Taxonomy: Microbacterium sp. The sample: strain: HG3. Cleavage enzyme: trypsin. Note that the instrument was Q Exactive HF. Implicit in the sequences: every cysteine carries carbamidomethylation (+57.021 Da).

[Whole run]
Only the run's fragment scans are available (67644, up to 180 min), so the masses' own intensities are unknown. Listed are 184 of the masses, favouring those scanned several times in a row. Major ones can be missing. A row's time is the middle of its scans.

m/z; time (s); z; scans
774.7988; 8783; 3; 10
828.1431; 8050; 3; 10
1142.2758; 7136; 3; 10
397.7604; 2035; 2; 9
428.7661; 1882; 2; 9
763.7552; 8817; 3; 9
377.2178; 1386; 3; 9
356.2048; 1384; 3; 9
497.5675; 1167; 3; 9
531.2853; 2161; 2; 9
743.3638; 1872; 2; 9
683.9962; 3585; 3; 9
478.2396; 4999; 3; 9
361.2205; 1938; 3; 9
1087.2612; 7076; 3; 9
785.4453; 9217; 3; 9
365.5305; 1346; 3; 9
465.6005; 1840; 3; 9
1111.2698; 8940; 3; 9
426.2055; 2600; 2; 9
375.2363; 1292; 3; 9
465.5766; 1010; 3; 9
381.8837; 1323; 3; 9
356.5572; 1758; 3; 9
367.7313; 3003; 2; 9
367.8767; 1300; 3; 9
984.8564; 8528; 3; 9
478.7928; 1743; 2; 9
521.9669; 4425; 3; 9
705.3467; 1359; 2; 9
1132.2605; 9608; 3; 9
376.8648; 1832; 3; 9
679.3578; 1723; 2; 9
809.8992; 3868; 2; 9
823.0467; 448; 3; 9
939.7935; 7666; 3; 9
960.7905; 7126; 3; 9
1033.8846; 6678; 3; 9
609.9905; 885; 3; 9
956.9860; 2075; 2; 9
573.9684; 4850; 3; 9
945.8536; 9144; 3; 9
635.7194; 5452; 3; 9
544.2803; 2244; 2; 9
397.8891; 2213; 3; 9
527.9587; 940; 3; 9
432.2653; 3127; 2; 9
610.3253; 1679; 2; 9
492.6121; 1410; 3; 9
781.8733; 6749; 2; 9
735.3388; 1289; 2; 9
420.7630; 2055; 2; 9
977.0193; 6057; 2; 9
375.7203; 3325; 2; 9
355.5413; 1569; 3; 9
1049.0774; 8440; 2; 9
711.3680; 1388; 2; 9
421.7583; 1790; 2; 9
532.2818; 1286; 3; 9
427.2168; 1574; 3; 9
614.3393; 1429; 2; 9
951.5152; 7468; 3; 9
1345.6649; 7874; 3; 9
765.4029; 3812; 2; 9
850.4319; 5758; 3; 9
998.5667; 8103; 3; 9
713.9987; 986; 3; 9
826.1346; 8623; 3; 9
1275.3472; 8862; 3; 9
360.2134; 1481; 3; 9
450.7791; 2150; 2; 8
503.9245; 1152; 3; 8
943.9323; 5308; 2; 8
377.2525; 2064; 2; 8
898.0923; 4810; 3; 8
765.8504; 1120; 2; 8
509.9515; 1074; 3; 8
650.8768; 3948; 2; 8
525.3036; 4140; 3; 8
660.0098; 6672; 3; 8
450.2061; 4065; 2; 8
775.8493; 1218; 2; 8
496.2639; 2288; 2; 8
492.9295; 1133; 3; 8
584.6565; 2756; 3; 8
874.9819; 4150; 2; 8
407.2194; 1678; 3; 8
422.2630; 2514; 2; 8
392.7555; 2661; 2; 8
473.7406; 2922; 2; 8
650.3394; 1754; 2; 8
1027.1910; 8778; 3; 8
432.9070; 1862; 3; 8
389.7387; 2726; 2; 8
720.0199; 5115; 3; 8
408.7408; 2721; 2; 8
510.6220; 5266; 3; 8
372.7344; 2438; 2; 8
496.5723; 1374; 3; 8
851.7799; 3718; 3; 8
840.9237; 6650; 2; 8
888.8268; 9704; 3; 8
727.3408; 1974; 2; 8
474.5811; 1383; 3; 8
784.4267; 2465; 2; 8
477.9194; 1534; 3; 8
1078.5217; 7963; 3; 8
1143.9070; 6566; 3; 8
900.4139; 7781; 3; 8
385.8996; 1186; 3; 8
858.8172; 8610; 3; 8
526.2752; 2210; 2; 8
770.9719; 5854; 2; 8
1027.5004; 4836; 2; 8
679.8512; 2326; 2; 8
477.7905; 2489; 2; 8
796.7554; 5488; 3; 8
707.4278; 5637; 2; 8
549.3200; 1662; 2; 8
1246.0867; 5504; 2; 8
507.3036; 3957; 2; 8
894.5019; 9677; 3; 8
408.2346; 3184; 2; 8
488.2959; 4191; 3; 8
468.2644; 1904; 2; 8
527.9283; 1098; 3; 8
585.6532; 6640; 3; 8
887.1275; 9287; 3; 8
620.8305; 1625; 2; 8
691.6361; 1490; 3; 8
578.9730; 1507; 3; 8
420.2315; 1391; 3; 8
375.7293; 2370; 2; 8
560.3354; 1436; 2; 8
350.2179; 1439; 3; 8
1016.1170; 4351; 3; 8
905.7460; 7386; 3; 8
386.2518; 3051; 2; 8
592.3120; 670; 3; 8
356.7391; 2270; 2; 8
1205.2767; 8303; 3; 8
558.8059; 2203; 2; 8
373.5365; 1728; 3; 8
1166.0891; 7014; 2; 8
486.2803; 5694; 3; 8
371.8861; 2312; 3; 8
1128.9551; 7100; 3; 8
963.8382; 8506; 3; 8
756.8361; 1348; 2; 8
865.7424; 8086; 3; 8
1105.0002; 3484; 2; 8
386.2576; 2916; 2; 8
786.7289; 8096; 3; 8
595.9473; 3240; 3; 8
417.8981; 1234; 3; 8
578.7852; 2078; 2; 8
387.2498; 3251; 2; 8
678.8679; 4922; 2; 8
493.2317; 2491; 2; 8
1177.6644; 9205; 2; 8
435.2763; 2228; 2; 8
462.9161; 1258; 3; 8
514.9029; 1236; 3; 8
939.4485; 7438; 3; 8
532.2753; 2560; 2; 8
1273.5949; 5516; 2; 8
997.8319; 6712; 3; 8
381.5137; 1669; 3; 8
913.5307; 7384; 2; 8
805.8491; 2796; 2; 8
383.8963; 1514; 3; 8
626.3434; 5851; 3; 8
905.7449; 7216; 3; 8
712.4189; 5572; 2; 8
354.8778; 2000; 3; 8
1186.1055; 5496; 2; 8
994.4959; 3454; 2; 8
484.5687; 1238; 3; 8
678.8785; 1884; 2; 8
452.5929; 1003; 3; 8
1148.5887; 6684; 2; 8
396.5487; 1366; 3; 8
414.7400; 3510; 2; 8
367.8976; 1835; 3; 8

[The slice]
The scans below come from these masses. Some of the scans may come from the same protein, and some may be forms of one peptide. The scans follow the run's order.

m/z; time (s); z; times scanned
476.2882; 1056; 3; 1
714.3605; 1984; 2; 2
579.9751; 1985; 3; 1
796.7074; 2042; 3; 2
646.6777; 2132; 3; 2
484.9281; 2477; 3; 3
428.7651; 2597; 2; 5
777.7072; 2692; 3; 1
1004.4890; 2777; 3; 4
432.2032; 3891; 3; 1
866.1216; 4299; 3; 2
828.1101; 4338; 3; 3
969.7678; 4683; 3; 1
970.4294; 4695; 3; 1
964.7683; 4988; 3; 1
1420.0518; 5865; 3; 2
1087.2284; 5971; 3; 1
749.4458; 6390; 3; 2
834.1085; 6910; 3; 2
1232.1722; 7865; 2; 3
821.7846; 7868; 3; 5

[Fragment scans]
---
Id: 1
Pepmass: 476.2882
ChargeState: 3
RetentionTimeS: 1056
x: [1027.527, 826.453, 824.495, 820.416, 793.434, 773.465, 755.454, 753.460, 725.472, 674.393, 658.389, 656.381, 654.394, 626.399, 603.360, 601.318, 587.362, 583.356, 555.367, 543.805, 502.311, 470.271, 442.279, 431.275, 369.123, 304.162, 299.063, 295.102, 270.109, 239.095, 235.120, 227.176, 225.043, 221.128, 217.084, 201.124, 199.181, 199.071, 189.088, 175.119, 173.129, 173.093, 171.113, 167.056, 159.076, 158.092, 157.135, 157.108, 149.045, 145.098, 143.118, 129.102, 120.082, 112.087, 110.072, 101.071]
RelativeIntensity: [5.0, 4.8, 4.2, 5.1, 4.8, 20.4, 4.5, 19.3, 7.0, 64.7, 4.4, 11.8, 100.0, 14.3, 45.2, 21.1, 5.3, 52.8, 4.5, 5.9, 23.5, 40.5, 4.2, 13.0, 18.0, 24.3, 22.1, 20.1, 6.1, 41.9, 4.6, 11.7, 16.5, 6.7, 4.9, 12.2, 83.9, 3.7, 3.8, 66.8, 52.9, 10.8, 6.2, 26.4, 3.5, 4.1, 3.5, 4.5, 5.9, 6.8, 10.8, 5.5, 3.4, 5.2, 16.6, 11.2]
Assigned peaks:
ion	m/z
imm. Q	101.071
imm. R-NH3	112.087
int AV-CO	143.118
int AT-CO	145.098
y1-H2O	157.108
y1-NH3	158.092
int AV	171.113
int AT	173.093
y1	175.119
y3	431.275
a4	442.279
b4	470.271
y4	502.311
b5	583.356
y5	603.360
a6	626.399
b6	654.394
y6-H2O	656.381
y6	674.393
a7	725.472
b7	753.460
y7-H2O	755.454
y7	773.465
b8	824.495
Candidates, best first:
* RALELAVATAQKR, 99%

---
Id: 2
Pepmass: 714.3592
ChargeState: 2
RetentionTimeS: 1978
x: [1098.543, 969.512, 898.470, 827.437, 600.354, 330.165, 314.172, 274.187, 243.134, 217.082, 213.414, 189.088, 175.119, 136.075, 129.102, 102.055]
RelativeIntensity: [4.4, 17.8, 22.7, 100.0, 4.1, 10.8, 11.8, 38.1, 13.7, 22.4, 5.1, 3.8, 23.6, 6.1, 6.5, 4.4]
Assigned peaks:
ion	m/z
imm. E	102.055
y1	175.119
a2	189.088
b2	217.082
int EL	243.134
y2	274.187
int LEA	314.172
b3	330.165
y9	827.437
y10	898.470
y11	969.512
y12	1098.543
Candidates, best first:
* SELEAAPAGAAADVR, 99%

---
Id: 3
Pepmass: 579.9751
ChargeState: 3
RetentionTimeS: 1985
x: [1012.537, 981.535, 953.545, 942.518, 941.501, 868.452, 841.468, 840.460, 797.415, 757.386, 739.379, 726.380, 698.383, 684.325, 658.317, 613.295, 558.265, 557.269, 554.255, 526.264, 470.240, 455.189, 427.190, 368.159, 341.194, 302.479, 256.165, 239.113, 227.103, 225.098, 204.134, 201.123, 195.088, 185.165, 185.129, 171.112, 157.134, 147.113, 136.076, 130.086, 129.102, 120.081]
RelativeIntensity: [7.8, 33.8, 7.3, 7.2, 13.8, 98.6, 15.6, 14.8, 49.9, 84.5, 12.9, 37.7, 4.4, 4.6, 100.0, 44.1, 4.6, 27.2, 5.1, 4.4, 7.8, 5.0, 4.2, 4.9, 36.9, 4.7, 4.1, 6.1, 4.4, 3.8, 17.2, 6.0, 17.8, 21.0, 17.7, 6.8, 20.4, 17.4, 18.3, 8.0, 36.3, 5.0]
Assigned peaks:
ion	m/z
y1-H2O	129.102
y1-NH3	130.086
y1	147.113
int LA-CO	157.134
int LA	185.129
int HG	195.088
int VT	201.123
y2	204.134
int PE	227.103
int LAA	256.165
y3	341.194
int TSEH	455.189
y4	470.240
y5	557.269
b5	613.295
y6	658.317
a6	698.383
b6	726.380
y7-H2O	739.379
y7	757.386
b7	797.415
a8	840.460
a8 M+1	841.468
b8	868.452
y9	941.501
a9	953.545
b9	981.535
y10	1012.537
Candidates, best first:
* ERTPELAAIVTSEHGK, 99%

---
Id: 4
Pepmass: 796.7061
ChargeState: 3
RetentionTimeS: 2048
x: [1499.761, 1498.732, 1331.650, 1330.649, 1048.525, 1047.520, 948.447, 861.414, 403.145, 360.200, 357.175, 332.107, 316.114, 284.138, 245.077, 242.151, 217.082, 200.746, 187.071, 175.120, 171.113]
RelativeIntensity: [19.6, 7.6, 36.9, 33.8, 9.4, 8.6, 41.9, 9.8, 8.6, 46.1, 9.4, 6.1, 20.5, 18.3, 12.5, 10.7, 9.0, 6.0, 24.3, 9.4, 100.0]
Assigned peaks:
ion	m/z
b2	171.113
y1	175.120
int AD	187.071
int ES	217.082
b3	242.151
int DE	245.077
int PW	284.138
int ADE	316.114
int DES	332.107
b4	357.175
y3	360.200
int ADES	403.145
y8	861.414
y9	948.447
y10	1047.520
y10 M+1	1048.525
y12	1330.649
y12 M+1	1331.650
y14	1498.732
Candidates, best first:
* AVADESSETPAPWVSSNGKDGQR, 90%

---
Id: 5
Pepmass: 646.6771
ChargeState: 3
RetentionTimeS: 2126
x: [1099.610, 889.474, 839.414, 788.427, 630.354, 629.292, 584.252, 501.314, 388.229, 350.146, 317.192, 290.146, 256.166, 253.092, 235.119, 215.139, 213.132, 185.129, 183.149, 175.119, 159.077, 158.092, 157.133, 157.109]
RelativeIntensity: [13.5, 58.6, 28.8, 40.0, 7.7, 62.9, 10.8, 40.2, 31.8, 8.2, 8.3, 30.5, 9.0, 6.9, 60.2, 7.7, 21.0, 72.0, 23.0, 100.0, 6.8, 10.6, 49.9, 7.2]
Assigned peaks:
ion	m/z
y1-H2O	157.109
a2	157.133
y1-NH3	158.092
int TG	159.077
y1	175.119
b2	185.129
int LT	215.139
int PH	235.119
int HD	253.092
b3	256.166
y3	317.192
int PHD	350.146
y4	388.229
y5	501.314
y6	630.354
y8	788.427
b8	839.414
y9	889.474
y11	1099.610
Candidates, best first:
* IAAPHPHDPLTGTEIAAAR, 99%

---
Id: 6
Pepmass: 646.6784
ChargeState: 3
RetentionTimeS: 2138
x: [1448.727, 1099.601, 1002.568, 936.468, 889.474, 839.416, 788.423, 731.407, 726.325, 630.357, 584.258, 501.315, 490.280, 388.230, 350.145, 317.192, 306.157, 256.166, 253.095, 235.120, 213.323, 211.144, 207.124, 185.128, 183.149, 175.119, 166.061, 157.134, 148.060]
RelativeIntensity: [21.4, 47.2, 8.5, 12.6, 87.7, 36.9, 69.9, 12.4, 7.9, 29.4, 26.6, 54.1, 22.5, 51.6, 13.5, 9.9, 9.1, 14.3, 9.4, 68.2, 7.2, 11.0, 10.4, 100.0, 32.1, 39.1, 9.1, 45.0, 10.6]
The same precursor as scan 5 and at about the same time. The peaks in common include that scan's y1, y3, y4, y5, y6, y8, y9 and y11.
Assigned peaks:
ion	m/z
a2	157.134
y1	175.119
int PL-CO	183.149
b2	185.128
int PH-CO	207.124
int PL	211.144
int PH	235.120
int HD	253.095
b3	256.166
int APH	306.157
y3	317.192
int PHD	350.145
y4	388.230
b5	490.280
y5	501.315
int PHPHD	584.258
y6	630.357
y7	731.407
y8	788.423
b8	839.416
y9	889.474
b9	936.468
y10	1002.568
y11	1099.601
Candidates, best first:
* IAAPHPHDPLTGTEIAAAR, 99%

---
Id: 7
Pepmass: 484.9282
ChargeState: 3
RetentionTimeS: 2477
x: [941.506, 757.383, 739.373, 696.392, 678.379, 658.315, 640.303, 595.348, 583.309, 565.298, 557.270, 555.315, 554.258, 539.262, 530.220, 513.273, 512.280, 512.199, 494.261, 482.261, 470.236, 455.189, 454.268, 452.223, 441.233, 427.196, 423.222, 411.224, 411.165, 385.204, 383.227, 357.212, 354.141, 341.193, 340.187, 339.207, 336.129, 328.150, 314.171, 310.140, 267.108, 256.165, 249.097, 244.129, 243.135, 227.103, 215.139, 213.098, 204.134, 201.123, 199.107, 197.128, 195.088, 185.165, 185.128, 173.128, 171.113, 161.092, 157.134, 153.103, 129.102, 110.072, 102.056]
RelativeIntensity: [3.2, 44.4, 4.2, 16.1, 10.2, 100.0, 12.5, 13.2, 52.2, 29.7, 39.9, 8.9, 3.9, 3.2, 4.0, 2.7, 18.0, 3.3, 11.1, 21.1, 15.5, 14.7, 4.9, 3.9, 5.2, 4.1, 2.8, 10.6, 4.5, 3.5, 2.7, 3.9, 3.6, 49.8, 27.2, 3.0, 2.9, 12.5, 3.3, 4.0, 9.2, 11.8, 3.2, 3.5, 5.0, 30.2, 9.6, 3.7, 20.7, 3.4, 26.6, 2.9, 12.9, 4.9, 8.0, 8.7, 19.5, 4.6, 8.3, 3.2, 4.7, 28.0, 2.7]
Against scan 3, this peptide measures about 285.14 Da lighter. Recurring here: scan 3's y2, y3, y4, y5, y6, y7 and y9. Shifted by that mass: that scan's b5 to 328.150 (b3 here), b6 to 441.233 (b4 here), b8 to 583.309 (b6 here), b9 to 696.392 (b7 here).
Assigned peaks:
ion	m/z
imm. E	102.056
imm. H	110.072
y1-H2O	129.102
int LA-CO	157.134
a2	171.113
int VT-CO	173.128
int LA	185.128
int HG	195.088
b2	199.107
int VT	201.123
y2	204.134
int EL-CO	215.139
int PE	227.103
int EL	243.135
int EH-H2O	249.097
int LAA	256.165
int EH	267.108
b3-H2O	310.140
int ELA	314.171
b3	328.150
int SEH-H2O	336.129
int PEL	340.187
y3	341.193
int SEH	354.141
int SEHG	411.165
int PELA	411.224
b4-H2O	423.222
b4	441.233
y4-H2O	452.223
int TSEH	455.189
y4	470.236
int PELAA	482.261
b5-H2O	494.261
y5-H2O	539.262
a6	555.315
y5	557.270
b6-H2O	565.298
b6	583.309
int PELAAI	595.348
y6-H2O	640.303
y6	658.315
b7-H2O	678.379
b7	696.392
y7-H2O	739.373
y7	757.383
y9	941.506
Candidates, best first:
* TPELAAIVTSEHGK, 99%

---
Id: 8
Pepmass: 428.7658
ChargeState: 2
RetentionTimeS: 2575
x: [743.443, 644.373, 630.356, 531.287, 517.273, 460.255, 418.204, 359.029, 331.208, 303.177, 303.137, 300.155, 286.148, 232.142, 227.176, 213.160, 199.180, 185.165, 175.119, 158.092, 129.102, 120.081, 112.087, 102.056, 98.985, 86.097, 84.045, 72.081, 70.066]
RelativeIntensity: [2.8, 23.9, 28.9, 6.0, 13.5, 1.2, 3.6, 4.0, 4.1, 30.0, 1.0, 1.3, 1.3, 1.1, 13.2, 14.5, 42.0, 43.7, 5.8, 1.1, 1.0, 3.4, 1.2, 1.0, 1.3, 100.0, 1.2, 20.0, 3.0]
Assigned peaks:
ion	m/z
imm. V	72.081
imm. E-H2O	84.045
imm. L/I	86.097
imm. E	102.056
imm. R-NH3	112.087
y1-NH3	158.092
y1	175.119
a2	199.180
b2	227.176
y2	232.142
int LGE	300.155
y3	331.208
y4	460.255
y5	517.273
y6	630.356
y7	743.443
Candidates, best first:
* LILGEVGR, 99%

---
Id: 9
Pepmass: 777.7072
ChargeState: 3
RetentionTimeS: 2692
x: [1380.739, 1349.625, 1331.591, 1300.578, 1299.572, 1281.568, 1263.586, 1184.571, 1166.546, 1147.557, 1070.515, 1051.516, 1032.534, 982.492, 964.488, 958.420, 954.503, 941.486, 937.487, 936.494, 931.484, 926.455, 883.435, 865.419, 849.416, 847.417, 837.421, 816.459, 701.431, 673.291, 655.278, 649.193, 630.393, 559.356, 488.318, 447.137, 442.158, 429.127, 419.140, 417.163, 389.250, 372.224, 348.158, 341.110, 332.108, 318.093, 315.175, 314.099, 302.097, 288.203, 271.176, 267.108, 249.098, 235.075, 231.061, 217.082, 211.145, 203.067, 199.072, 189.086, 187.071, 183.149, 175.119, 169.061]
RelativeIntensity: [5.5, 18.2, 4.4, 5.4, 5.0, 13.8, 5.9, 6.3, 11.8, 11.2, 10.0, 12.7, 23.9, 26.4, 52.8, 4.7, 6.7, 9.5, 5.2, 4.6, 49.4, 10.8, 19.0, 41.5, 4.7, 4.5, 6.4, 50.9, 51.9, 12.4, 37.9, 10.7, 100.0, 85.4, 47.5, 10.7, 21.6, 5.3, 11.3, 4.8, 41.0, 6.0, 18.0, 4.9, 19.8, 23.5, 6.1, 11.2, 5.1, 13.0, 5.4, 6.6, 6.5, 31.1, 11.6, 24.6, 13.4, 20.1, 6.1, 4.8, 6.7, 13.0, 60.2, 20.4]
Assigned peaks:
ion	m/z
b2-H2O	169.061
y1	175.119
int PI-CO	183.149
b2	187.071
int DT-CO	189.086
int DT-H2O	199.072
int SD	203.067
int PI	211.145
int DT	217.082
int DD	231.061
y2-NH3	271.176
y2	288.203
int DDA	302.097
int DDT-H2O	314.099
int TGR	315.175
int SDD	318.093
int DDT	332.108
b4-H2O	341.110
y3-NH3	372.224
y3	389.250
int VSDD	417.163
int SDDT	419.140
b5-H2O	442.158
int DDTD	447.137
y4	488.318
y5	559.356
y6	630.393
b7-H2O	655.278
b7	673.291
y7	701.431
y8	816.459
b9-H2O	865.419
b9	883.435
y9	931.484
a10	954.503
b10-H2O	964.488
b10	982.492
y10	1032.534
b11-H2O	1051.516
y11	1147.557
b12-H2O	1166.546
b13-H2O	1281.568
b13	1299.572
b13 M+1	1300.578
y13	1349.625
Candidates, best first:
* EGGDTGRPIVSDDTDDAAAVTIR, 99%

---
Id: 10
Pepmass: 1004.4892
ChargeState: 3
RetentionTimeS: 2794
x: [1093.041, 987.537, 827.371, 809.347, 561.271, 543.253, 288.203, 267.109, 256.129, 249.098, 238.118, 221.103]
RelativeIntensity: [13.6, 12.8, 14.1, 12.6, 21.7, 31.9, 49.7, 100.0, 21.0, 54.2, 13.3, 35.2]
Assigned peaks:
ion	m/z
int PGT-H2O	238.118
b2-H2O	249.098
int PGT	256.129
b2	267.109
y2	288.203
y9-NH3(2+)	561.271
b8-H2O	809.347
b8	827.371
y21(2+)	1093.041
Candidates, best first:
* EHPGTFASPPPAVTPASSAASYDRAEEIR, 60%
* other, 40%

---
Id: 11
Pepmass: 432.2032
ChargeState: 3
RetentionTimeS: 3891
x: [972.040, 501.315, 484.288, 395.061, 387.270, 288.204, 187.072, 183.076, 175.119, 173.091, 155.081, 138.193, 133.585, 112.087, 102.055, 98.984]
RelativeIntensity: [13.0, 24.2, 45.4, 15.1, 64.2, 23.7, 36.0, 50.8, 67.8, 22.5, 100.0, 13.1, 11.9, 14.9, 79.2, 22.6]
Assigned peaks:
ion	m/z
imm. E	102.055
imm. R-NH3	112.087
y1	175.119
y2	288.204
y3	387.270
Candidates, best first:
* TM[Oxidation]QADEESVIR, 65%
* other, 35%

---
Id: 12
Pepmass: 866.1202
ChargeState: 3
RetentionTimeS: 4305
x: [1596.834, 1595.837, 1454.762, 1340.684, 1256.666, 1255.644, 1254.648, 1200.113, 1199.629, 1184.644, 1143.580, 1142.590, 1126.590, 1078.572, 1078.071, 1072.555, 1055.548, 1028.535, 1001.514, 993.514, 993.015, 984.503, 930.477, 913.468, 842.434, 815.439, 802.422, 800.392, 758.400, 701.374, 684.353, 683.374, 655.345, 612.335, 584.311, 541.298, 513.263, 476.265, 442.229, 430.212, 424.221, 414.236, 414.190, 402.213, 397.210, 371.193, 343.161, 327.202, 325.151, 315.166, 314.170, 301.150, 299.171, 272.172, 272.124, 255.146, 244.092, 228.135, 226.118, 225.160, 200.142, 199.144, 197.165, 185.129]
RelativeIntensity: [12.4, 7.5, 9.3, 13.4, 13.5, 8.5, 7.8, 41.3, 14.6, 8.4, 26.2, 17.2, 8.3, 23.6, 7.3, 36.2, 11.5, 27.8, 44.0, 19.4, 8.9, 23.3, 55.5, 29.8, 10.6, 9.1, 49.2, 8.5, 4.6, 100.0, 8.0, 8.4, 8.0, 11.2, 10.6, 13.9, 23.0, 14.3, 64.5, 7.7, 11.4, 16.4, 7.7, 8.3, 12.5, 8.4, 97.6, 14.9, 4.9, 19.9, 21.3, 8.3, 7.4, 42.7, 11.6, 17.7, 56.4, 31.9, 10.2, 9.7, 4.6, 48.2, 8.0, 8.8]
Assigned peaks:
ion	m/z
int LA	185.129
b2	199.144
int PQ	226.118
int GAV	228.135
int DGA	244.092
y2-NH3	255.146
int VDG	272.124
y2	272.172
int GAVA	299.171
int AQT	301.150
b3	314.170
int LAAA	327.202
int VDGA	343.161
b4	371.193
y3-NH3	402.213
a5	414.236
b5-H2O	424.221
int PQGF	430.212
b5	442.229
y4	476.265
b6	541.298
b7	612.335
b8	683.374
y6-NH3	684.353
y6	701.374
y7	802.422
y8	930.477
y19(2+)	993.015
y19(2+) M+1	993.514
y9	1001.514
y20(2+)	1028.535
y10	1072.555
y21(2+)	1078.071
y11	1143.580
y12	1256.666
b14	1340.684
b17	1595.837
b17 M+1	1596.834
Candidates, best first:
* VVDGAVAAAVDRSELAAAQTPQGFPR, 99%

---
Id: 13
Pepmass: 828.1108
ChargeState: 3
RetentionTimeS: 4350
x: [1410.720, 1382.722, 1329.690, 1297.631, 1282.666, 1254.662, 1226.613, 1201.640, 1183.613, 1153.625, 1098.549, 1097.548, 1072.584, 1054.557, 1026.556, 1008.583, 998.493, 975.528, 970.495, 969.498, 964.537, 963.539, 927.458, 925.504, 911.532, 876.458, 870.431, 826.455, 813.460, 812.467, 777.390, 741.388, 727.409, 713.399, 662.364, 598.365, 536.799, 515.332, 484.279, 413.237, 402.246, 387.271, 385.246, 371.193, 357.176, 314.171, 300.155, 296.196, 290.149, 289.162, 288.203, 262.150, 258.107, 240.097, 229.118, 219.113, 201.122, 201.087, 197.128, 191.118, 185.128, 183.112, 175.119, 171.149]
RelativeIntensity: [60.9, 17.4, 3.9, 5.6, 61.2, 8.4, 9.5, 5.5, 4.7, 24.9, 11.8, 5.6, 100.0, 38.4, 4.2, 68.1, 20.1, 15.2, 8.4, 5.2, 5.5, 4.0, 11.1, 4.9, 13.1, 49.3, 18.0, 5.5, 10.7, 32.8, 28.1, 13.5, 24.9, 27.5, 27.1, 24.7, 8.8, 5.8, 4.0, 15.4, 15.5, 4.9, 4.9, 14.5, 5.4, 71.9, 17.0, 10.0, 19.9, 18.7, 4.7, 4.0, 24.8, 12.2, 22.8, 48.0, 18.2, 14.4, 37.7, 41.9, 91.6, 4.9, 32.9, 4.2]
Assigned peaks:
ion	m/z
y1	175.119
b2	185.128
int PV	197.128
int AE	201.087
int EV-CO	201.122
int EV	229.118
int EQ-H2O	240.097
int EQ	258.107
y2	289.162
int PVV	296.196
int AEV	300.155
b3	314.171
int VEQ	357.176
int AEVA	371.193
a4	385.246
y3	402.246
b4	413.237
b5	484.279
y4	515.332
y9(2+)	536.799
y5-CH4SO	598.365
y5	662.364
y6-CH4SO	713.399
y6	777.390
y7-CH4SO	812.467
b8	826.455
y7	876.458
y8-CH4SO	911.532
b9	925.504
y8	975.528
y9-CH4SO	1008.583
a10	1026.556
b10	1054.557
y9	1072.584
b11	1153.625
y10-NH3	1183.613
a12	1254.662
b12	1282.666
y11	1329.690
a13	1382.722
b13	1410.720
Candidates, best first:
* IAEVAADRVEVEQPVVDM[Oxidation]IINR, 90%
Probable second peptide in the scan: AFAADVDVVTFDHEHVPQDVLR [z=3] - b2 219.113, y2 288.203, b3 290.149, y3 387.271, y6 727.409, y8 963.539

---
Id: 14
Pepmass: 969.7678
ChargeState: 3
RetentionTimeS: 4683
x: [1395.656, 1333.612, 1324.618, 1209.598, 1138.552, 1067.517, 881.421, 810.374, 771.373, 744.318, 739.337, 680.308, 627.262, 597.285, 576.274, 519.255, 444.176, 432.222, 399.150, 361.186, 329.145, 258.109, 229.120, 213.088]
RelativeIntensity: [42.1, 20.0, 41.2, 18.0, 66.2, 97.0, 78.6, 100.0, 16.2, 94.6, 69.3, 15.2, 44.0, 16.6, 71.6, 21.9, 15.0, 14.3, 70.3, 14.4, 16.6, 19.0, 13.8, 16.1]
Assigned peaks:
ion	m/z
int PD	213.088
int DI	229.120
int DAA	258.109
int DAAA	329.145
y3	361.186
b3	399.150
y4	432.222
y5	519.255
y6	576.274
b5	597.285
int PDADID	627.262
y7	739.337
b6	744.318
y8	810.374
y9	881.421
y11	1067.517
y12	1138.552
y13	1209.598
y14	1324.618
y15	1395.656
Candidates, best first:
* NHM[Oxidation]VVM[Oxidation]PDADIDAAADAAVSAAYGSAGER, 95%

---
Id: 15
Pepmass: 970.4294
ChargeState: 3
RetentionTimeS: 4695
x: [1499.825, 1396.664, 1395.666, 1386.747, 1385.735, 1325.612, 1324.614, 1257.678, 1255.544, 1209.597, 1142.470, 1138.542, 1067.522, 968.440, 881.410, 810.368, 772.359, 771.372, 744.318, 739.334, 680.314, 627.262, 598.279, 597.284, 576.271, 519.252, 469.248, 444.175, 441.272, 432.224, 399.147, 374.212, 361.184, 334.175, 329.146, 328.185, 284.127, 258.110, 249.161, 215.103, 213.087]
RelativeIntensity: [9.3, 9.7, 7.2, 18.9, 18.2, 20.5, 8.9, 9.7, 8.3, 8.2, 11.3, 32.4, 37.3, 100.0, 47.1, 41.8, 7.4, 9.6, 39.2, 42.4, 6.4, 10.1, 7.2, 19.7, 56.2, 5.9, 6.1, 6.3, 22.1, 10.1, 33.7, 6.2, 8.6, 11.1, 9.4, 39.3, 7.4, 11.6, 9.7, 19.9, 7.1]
Assigned peaks:
ion	m/z
int PD	213.087
int AAD	258.110
int AADA	329.146
y3	361.184
b3	399.147
y4	432.224
y5	519.252
y6	576.271
b5	597.284
int PDADLD	627.262
y7	739.334
y8	810.368
y9	881.410
y10	968.440
y11	1067.522
y12	1138.542
y13	1209.597
y14	1324.614
y14 M+1	1325.612
y15	1395.666
y15 M+1	1396.664
Candidates, best first:
* NHM[Oxidation]VVMPDADLDSAADAAVSAAYGSAGER as its M+2 isotope, 90%

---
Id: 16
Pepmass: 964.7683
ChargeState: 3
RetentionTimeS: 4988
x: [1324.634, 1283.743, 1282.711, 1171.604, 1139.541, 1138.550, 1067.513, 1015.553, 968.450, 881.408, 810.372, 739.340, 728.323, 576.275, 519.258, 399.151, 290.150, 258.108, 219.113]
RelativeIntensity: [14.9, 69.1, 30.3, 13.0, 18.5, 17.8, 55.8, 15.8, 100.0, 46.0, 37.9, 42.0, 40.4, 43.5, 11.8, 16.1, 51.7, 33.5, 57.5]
Assigned peaks:
ion	m/z
int DAA	258.108
b3	399.151
y5	519.258
y6	576.275
b6	728.323
y7	739.340
y8	810.372
y9	881.408
y10	968.450
y11	1067.513
y12	1138.550
y14	1324.634
Candidates, best first:
* NHM[Oxidation]VVMPDADIDAAADAAVSAAYGSAGER as its M+1 isotope, 75%
* NHMVVM[Oxidation]PDADIDAAADAAVSAAYGSAGER as its M+1 isotope, 10%
Same sequence; the site is what is uncertain.

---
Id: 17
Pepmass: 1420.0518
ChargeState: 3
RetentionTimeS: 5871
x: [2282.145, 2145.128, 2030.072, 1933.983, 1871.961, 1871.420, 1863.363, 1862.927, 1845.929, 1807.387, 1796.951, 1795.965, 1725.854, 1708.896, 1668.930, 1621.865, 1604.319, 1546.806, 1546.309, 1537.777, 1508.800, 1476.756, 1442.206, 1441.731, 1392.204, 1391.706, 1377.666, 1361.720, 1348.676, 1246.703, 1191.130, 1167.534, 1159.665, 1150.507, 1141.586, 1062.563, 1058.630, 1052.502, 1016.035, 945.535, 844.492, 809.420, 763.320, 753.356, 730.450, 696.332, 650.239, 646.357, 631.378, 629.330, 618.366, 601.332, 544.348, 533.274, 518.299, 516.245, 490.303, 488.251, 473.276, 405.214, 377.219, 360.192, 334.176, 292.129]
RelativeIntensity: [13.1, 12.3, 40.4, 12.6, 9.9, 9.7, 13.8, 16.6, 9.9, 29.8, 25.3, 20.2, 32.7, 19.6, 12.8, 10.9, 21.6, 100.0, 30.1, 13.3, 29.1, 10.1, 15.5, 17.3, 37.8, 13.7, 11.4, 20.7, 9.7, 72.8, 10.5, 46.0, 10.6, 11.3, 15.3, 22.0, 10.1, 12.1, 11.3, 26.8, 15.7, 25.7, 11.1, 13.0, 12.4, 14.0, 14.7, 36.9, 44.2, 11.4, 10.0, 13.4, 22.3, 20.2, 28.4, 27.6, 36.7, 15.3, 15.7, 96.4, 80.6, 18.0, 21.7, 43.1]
Assigned peaks:
ion	m/z
int QY	292.129
int GYL	334.176
a4	377.219
b4	405.214
y9(2+)	473.276
a5	490.303
b5	518.299
y5	544.348
a6	618.366
b6-NH3	629.330
y6	631.378
b6	646.357
y7	730.450
b7	809.420
y8	844.492
y9	945.535
b9	1052.502
y10	1058.630
b10-NH3	1150.507
y11	1159.665
b10	1167.534
y12	1246.703
y13	1361.720
b12	1377.666
y26(2+)	1391.706
y26(2+) M+1	1392.204
b13	1476.756
y14	1508.800
y29-NH3(2+)	1537.777
y29(2+)	1546.309
y29(2+) M+1	1546.806
y15	1621.865
y16	1708.896
y17	1795.965
y19	2030.072
Candidates, best first:
* LAGYLQYNEDPIVSSDIVHNPHSSIFDSTLTNVSGNLIK, 99%

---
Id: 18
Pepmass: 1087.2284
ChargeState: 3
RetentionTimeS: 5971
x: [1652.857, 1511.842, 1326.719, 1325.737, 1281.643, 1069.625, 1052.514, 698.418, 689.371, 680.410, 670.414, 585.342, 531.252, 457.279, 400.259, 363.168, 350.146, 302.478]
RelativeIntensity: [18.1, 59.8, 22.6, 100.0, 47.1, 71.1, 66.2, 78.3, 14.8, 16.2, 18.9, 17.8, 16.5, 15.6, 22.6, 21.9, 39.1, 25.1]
Assigned peaks:
ion	m/z
b4	400.259
b5	457.279
b6	585.342
b7-H2O	680.410
y6	689.371
b7	698.418
y9	1052.514
Candidates, best first:
* KATVGQLPVVYTGPVDRYFDYAEGALSWR as its M+1 isotope, 60%
* other, 40%

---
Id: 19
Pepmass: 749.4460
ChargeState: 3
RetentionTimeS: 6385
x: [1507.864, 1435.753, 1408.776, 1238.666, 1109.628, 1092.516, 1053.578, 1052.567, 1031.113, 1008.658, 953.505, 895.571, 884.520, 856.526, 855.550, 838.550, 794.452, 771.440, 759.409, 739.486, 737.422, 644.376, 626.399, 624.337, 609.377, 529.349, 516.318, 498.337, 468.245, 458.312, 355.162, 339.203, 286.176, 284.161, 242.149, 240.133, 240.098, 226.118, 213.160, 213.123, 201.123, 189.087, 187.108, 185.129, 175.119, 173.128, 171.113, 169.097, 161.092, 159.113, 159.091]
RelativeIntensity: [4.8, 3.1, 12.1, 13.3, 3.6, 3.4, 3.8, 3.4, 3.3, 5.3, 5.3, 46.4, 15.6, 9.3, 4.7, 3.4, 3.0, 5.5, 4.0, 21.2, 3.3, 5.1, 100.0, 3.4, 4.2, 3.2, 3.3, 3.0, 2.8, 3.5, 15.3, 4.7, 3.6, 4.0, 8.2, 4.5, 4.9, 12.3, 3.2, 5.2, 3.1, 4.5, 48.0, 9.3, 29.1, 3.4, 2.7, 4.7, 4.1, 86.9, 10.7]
Assigned peaks:
ion	m/z
a2	159.113
b2-H2O	169.097
int LG	171.113
y1	175.119
b2	187.108
int VI	213.160
int PQ	226.118
int PAA	240.133
int AAV	242.149
b3	286.176
int LPQ	339.203
int PQE	355.162
y4	458.312
int LPQE	468.245
y5	529.349
y6-NH3	609.377
int PQELGV	624.337
y6	626.399
y7	739.486
b7	771.440
y8	838.550
a8	856.526
b8	884.520
y9	895.571
y10	1008.658
b10	1109.628
b11	1238.666
b13	1408.776
b14	1507.864
Candidates, best first:
* SVVDTLRLPQELGVIPAAVLR, 99%

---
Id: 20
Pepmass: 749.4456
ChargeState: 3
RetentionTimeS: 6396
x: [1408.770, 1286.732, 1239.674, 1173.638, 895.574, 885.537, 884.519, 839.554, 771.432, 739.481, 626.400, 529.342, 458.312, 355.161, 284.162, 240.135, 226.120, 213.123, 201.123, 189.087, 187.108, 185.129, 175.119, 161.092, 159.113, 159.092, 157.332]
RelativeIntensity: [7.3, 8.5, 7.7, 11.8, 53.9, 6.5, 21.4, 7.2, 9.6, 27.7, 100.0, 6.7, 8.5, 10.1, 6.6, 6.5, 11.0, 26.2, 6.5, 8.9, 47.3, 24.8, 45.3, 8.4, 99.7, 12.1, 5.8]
Same precursor as scan 19 and at about the same time. Shared peaks include scan 19's b8, b13, y1, y4, y5, y6, y7 and y9.
Assigned peaks:
ion	m/z
a2	159.113
y1	175.119
b2	187.108
int PQ	226.120
int PAA	240.135
int PQE	355.161
y4	458.312
y5	529.342
y6	626.400
y7	739.481
b7	771.432
b8	884.519
y9	895.574
b13	1408.770
Candidates, best first:
* SVVDTLRLPQELGVIPAAVLR, 99%

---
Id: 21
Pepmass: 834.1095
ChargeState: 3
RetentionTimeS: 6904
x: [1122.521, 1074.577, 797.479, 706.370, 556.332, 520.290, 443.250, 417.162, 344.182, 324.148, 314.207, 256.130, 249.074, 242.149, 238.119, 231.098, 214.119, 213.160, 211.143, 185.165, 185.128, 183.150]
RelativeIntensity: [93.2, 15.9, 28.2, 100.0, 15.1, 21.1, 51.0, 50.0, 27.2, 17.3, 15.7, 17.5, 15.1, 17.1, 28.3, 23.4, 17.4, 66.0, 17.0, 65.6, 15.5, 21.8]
Assigned peaks:
ion	m/z
int LP-CO	183.150
int AL	185.128
a2	185.165
int LP	211.143
b2	213.160
int VN	214.119
int TE	231.098
int PSA-H2O	238.119
int VAA	242.149
y2	249.074
int PSA	256.130
b3	314.207
int LTE	344.182
y4	417.162
b4	443.250
int PLATH	520.290
b5	556.332
int PLATHW	706.370
b8	797.479
y10	1122.521
Candidates, best first:
* VLTEIVAAVNPSALPLATHWPADD, 90%

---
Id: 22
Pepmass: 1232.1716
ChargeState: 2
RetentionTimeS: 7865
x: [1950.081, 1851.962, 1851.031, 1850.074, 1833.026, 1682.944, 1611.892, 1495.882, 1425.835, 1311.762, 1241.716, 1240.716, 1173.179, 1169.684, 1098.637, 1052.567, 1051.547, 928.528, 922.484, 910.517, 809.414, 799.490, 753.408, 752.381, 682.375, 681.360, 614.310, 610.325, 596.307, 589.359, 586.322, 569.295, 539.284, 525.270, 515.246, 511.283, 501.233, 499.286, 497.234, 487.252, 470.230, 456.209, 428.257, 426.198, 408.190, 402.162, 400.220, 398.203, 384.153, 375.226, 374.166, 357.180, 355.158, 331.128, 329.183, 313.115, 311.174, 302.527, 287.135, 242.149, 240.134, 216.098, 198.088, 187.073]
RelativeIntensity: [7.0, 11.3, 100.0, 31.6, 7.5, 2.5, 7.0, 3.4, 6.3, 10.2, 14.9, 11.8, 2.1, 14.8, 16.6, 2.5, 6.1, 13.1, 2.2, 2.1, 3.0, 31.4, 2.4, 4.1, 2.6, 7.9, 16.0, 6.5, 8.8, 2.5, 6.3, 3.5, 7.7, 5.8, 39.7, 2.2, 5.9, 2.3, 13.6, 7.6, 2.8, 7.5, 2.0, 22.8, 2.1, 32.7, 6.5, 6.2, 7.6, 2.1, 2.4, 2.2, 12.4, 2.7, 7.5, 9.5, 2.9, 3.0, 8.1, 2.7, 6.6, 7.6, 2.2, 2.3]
Assigned peaks:
ion	m/z
b2	187.073
int ASG-H2O	198.088
int ASG	216.098
int PAA	240.134
int GAL	242.149
int ASGA	287.135
b4-H2O	313.115
int SGAL	329.183
b4	331.128
a5	374.166
y3	375.226
b5-H2O	384.153
b5	402.162
int PAADA	426.198
a6	487.252
b6-H2O	497.234
b6	515.246
int PAADAL	539.284
a7	586.322
y5	589.359
b7-H2O	596.307
b7	614.310
y7	799.490
y8-H2O	910.517
y8	928.528
y10	1098.637
y11	1169.684
y12	1240.716
y12 M+1	1241.716
y13	1311.762
y15	1495.882
y19-NH3	1833.026
Candidates, best first:
* DASGALVPAADALAAAGIEPLTLVEK, 99%

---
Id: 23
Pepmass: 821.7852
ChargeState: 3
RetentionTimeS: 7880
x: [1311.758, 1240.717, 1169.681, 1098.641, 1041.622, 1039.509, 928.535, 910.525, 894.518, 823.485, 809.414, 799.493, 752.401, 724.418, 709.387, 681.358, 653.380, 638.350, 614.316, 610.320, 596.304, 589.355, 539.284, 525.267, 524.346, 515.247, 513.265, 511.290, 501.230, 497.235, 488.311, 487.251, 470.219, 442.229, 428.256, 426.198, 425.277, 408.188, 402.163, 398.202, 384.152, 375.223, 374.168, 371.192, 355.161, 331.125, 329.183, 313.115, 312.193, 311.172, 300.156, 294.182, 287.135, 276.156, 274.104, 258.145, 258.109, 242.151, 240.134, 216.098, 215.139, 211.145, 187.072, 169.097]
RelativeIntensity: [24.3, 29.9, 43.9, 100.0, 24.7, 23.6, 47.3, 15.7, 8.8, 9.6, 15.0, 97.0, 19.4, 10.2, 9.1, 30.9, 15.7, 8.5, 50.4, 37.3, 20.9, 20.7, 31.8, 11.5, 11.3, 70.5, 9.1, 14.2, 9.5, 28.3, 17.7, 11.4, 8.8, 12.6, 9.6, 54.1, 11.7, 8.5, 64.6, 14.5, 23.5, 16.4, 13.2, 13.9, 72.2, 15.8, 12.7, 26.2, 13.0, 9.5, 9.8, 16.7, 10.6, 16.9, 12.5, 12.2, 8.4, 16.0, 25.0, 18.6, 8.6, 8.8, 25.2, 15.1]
Same neutral mass as scan 22, at another charge and at about the same time. Recurring here: that scan's y3, y5, y7, y8, y10, y11, y12 and y13.
Assigned peaks:
ion	m/z
int PA	169.097
b2	187.072
int PL	211.145
int LT	215.139
int ASG	216.098
int PAA	240.134
int GAL	242.151
int AAD	258.109
y2-H2O	258.145
b3	274.104
y2	276.156
int ASGA	287.135
int PLT-H2O	294.182
int DAL	300.156
int PLT	312.193
b4-H2O	313.115
int SGAL	329.183
b4	331.125
int PAAD	355.161
int ADAL	371.192
a5	374.168
y3	375.223
b5-H2O	384.152
b5	402.163
int PLTL	425.277
int PAADA	426.198
a6	487.251
y4	488.311
b6-H2O	497.235
b6	515.247
int PLTLV	524.346
int PAADAL	539.284
y5	589.355
b7-H2O	596.304
b7	614.316
y7	799.493
y8-H2O	910.525
y8	928.535
b12	1039.509
y9	1041.622
y10	1098.641
y11	1169.681
y12	1240.717
y13	1311.758
Candidates, best first:
* DASGALVPAADALAAAGIEPLTLVEK, 99%

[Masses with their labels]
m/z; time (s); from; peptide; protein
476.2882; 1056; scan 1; RALELAVATAQKR; -
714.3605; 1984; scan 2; SELEAAPAGAAADVR; -
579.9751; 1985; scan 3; ERTPELAAIVTSEHGK; methylmalonate-semialdehyde dehydrogenase (CoA acylating) (A0AAD3X3M2)
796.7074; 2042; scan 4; AVADESSETPAPWVSSNGKDGQR; -
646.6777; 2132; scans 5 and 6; IAAPHPHDPLTGTEIAAAR; -
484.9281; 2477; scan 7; TPELAAIVTSEHGK; methylmalonate-semialdehyde dehydrogenase (CoA acylating) (A0AAD3X3M2)
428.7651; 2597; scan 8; LILGEVGR; -
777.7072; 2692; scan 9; EGGDTGRPIVSDDTDDAAAVTIR; -
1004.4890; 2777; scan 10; EHPGTFASPPPAVTPASSAASYDRAEEIR (uncertain); -
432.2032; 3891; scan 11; TM[Oxidation]QADEESVIR (uncertain); -
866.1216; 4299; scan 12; VVDGAVAAAVDRSELAAAQTPQGFPR; -
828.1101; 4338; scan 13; IAEVAADRVEVEQPVVDM[Oxidation]IINR; -
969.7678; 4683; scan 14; NHM[Oxidation]VVM[Oxidation]PDADIDAAADAAVSAAYGSAGER; methylmalonate-semialdehyde dehydrogenase (CoA acylating) (A0AAD3X3M2)
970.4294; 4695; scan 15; NHM[Oxidation]VVMPDADLDSAADAAVSAAYGSAGER as its M+2 isotope; a variant or close relative of methylmalonate-semialdehyde dehydrogenase (CoA acylating) (A0AAD3X3M2)
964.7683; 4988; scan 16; NHM[Oxidation]VVMPDADIDAAADAAVSAAYGSAGER as its M+1 isotope (site uncertain); methylmalonate-semialdehyde dehydrogenase (CoA acylating) (A0AAD3X3M2)
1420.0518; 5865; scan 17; LAGYLQYNEDPIVSSDIVHNPHSSIFDSTLTNVSGNLIK; -
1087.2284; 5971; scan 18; KATVGQLPVVYTGPVDRYFDYAEGALSWR as its M+1 isotope (uncertain); -
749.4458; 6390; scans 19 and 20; SVVDTLRLPQELGVIPAAVLR; -
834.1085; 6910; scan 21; VLTEIVAAVNPSALPLATHWPADD; -
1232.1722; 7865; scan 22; DASGALVPAADALAAAGIEPLTLVEK; -
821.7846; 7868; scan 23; DASGALVPAADALAAAGIEPLTLVEK; -

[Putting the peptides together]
- Scans 3, 7, 14, 15 and 16: 4 peptides of methylmalonate-semialdehyde dehydrogenase (CoA acylating) (F6W70_04280, A0AAD3X3M2, Microbacterium maritypicum) or of its close relatives.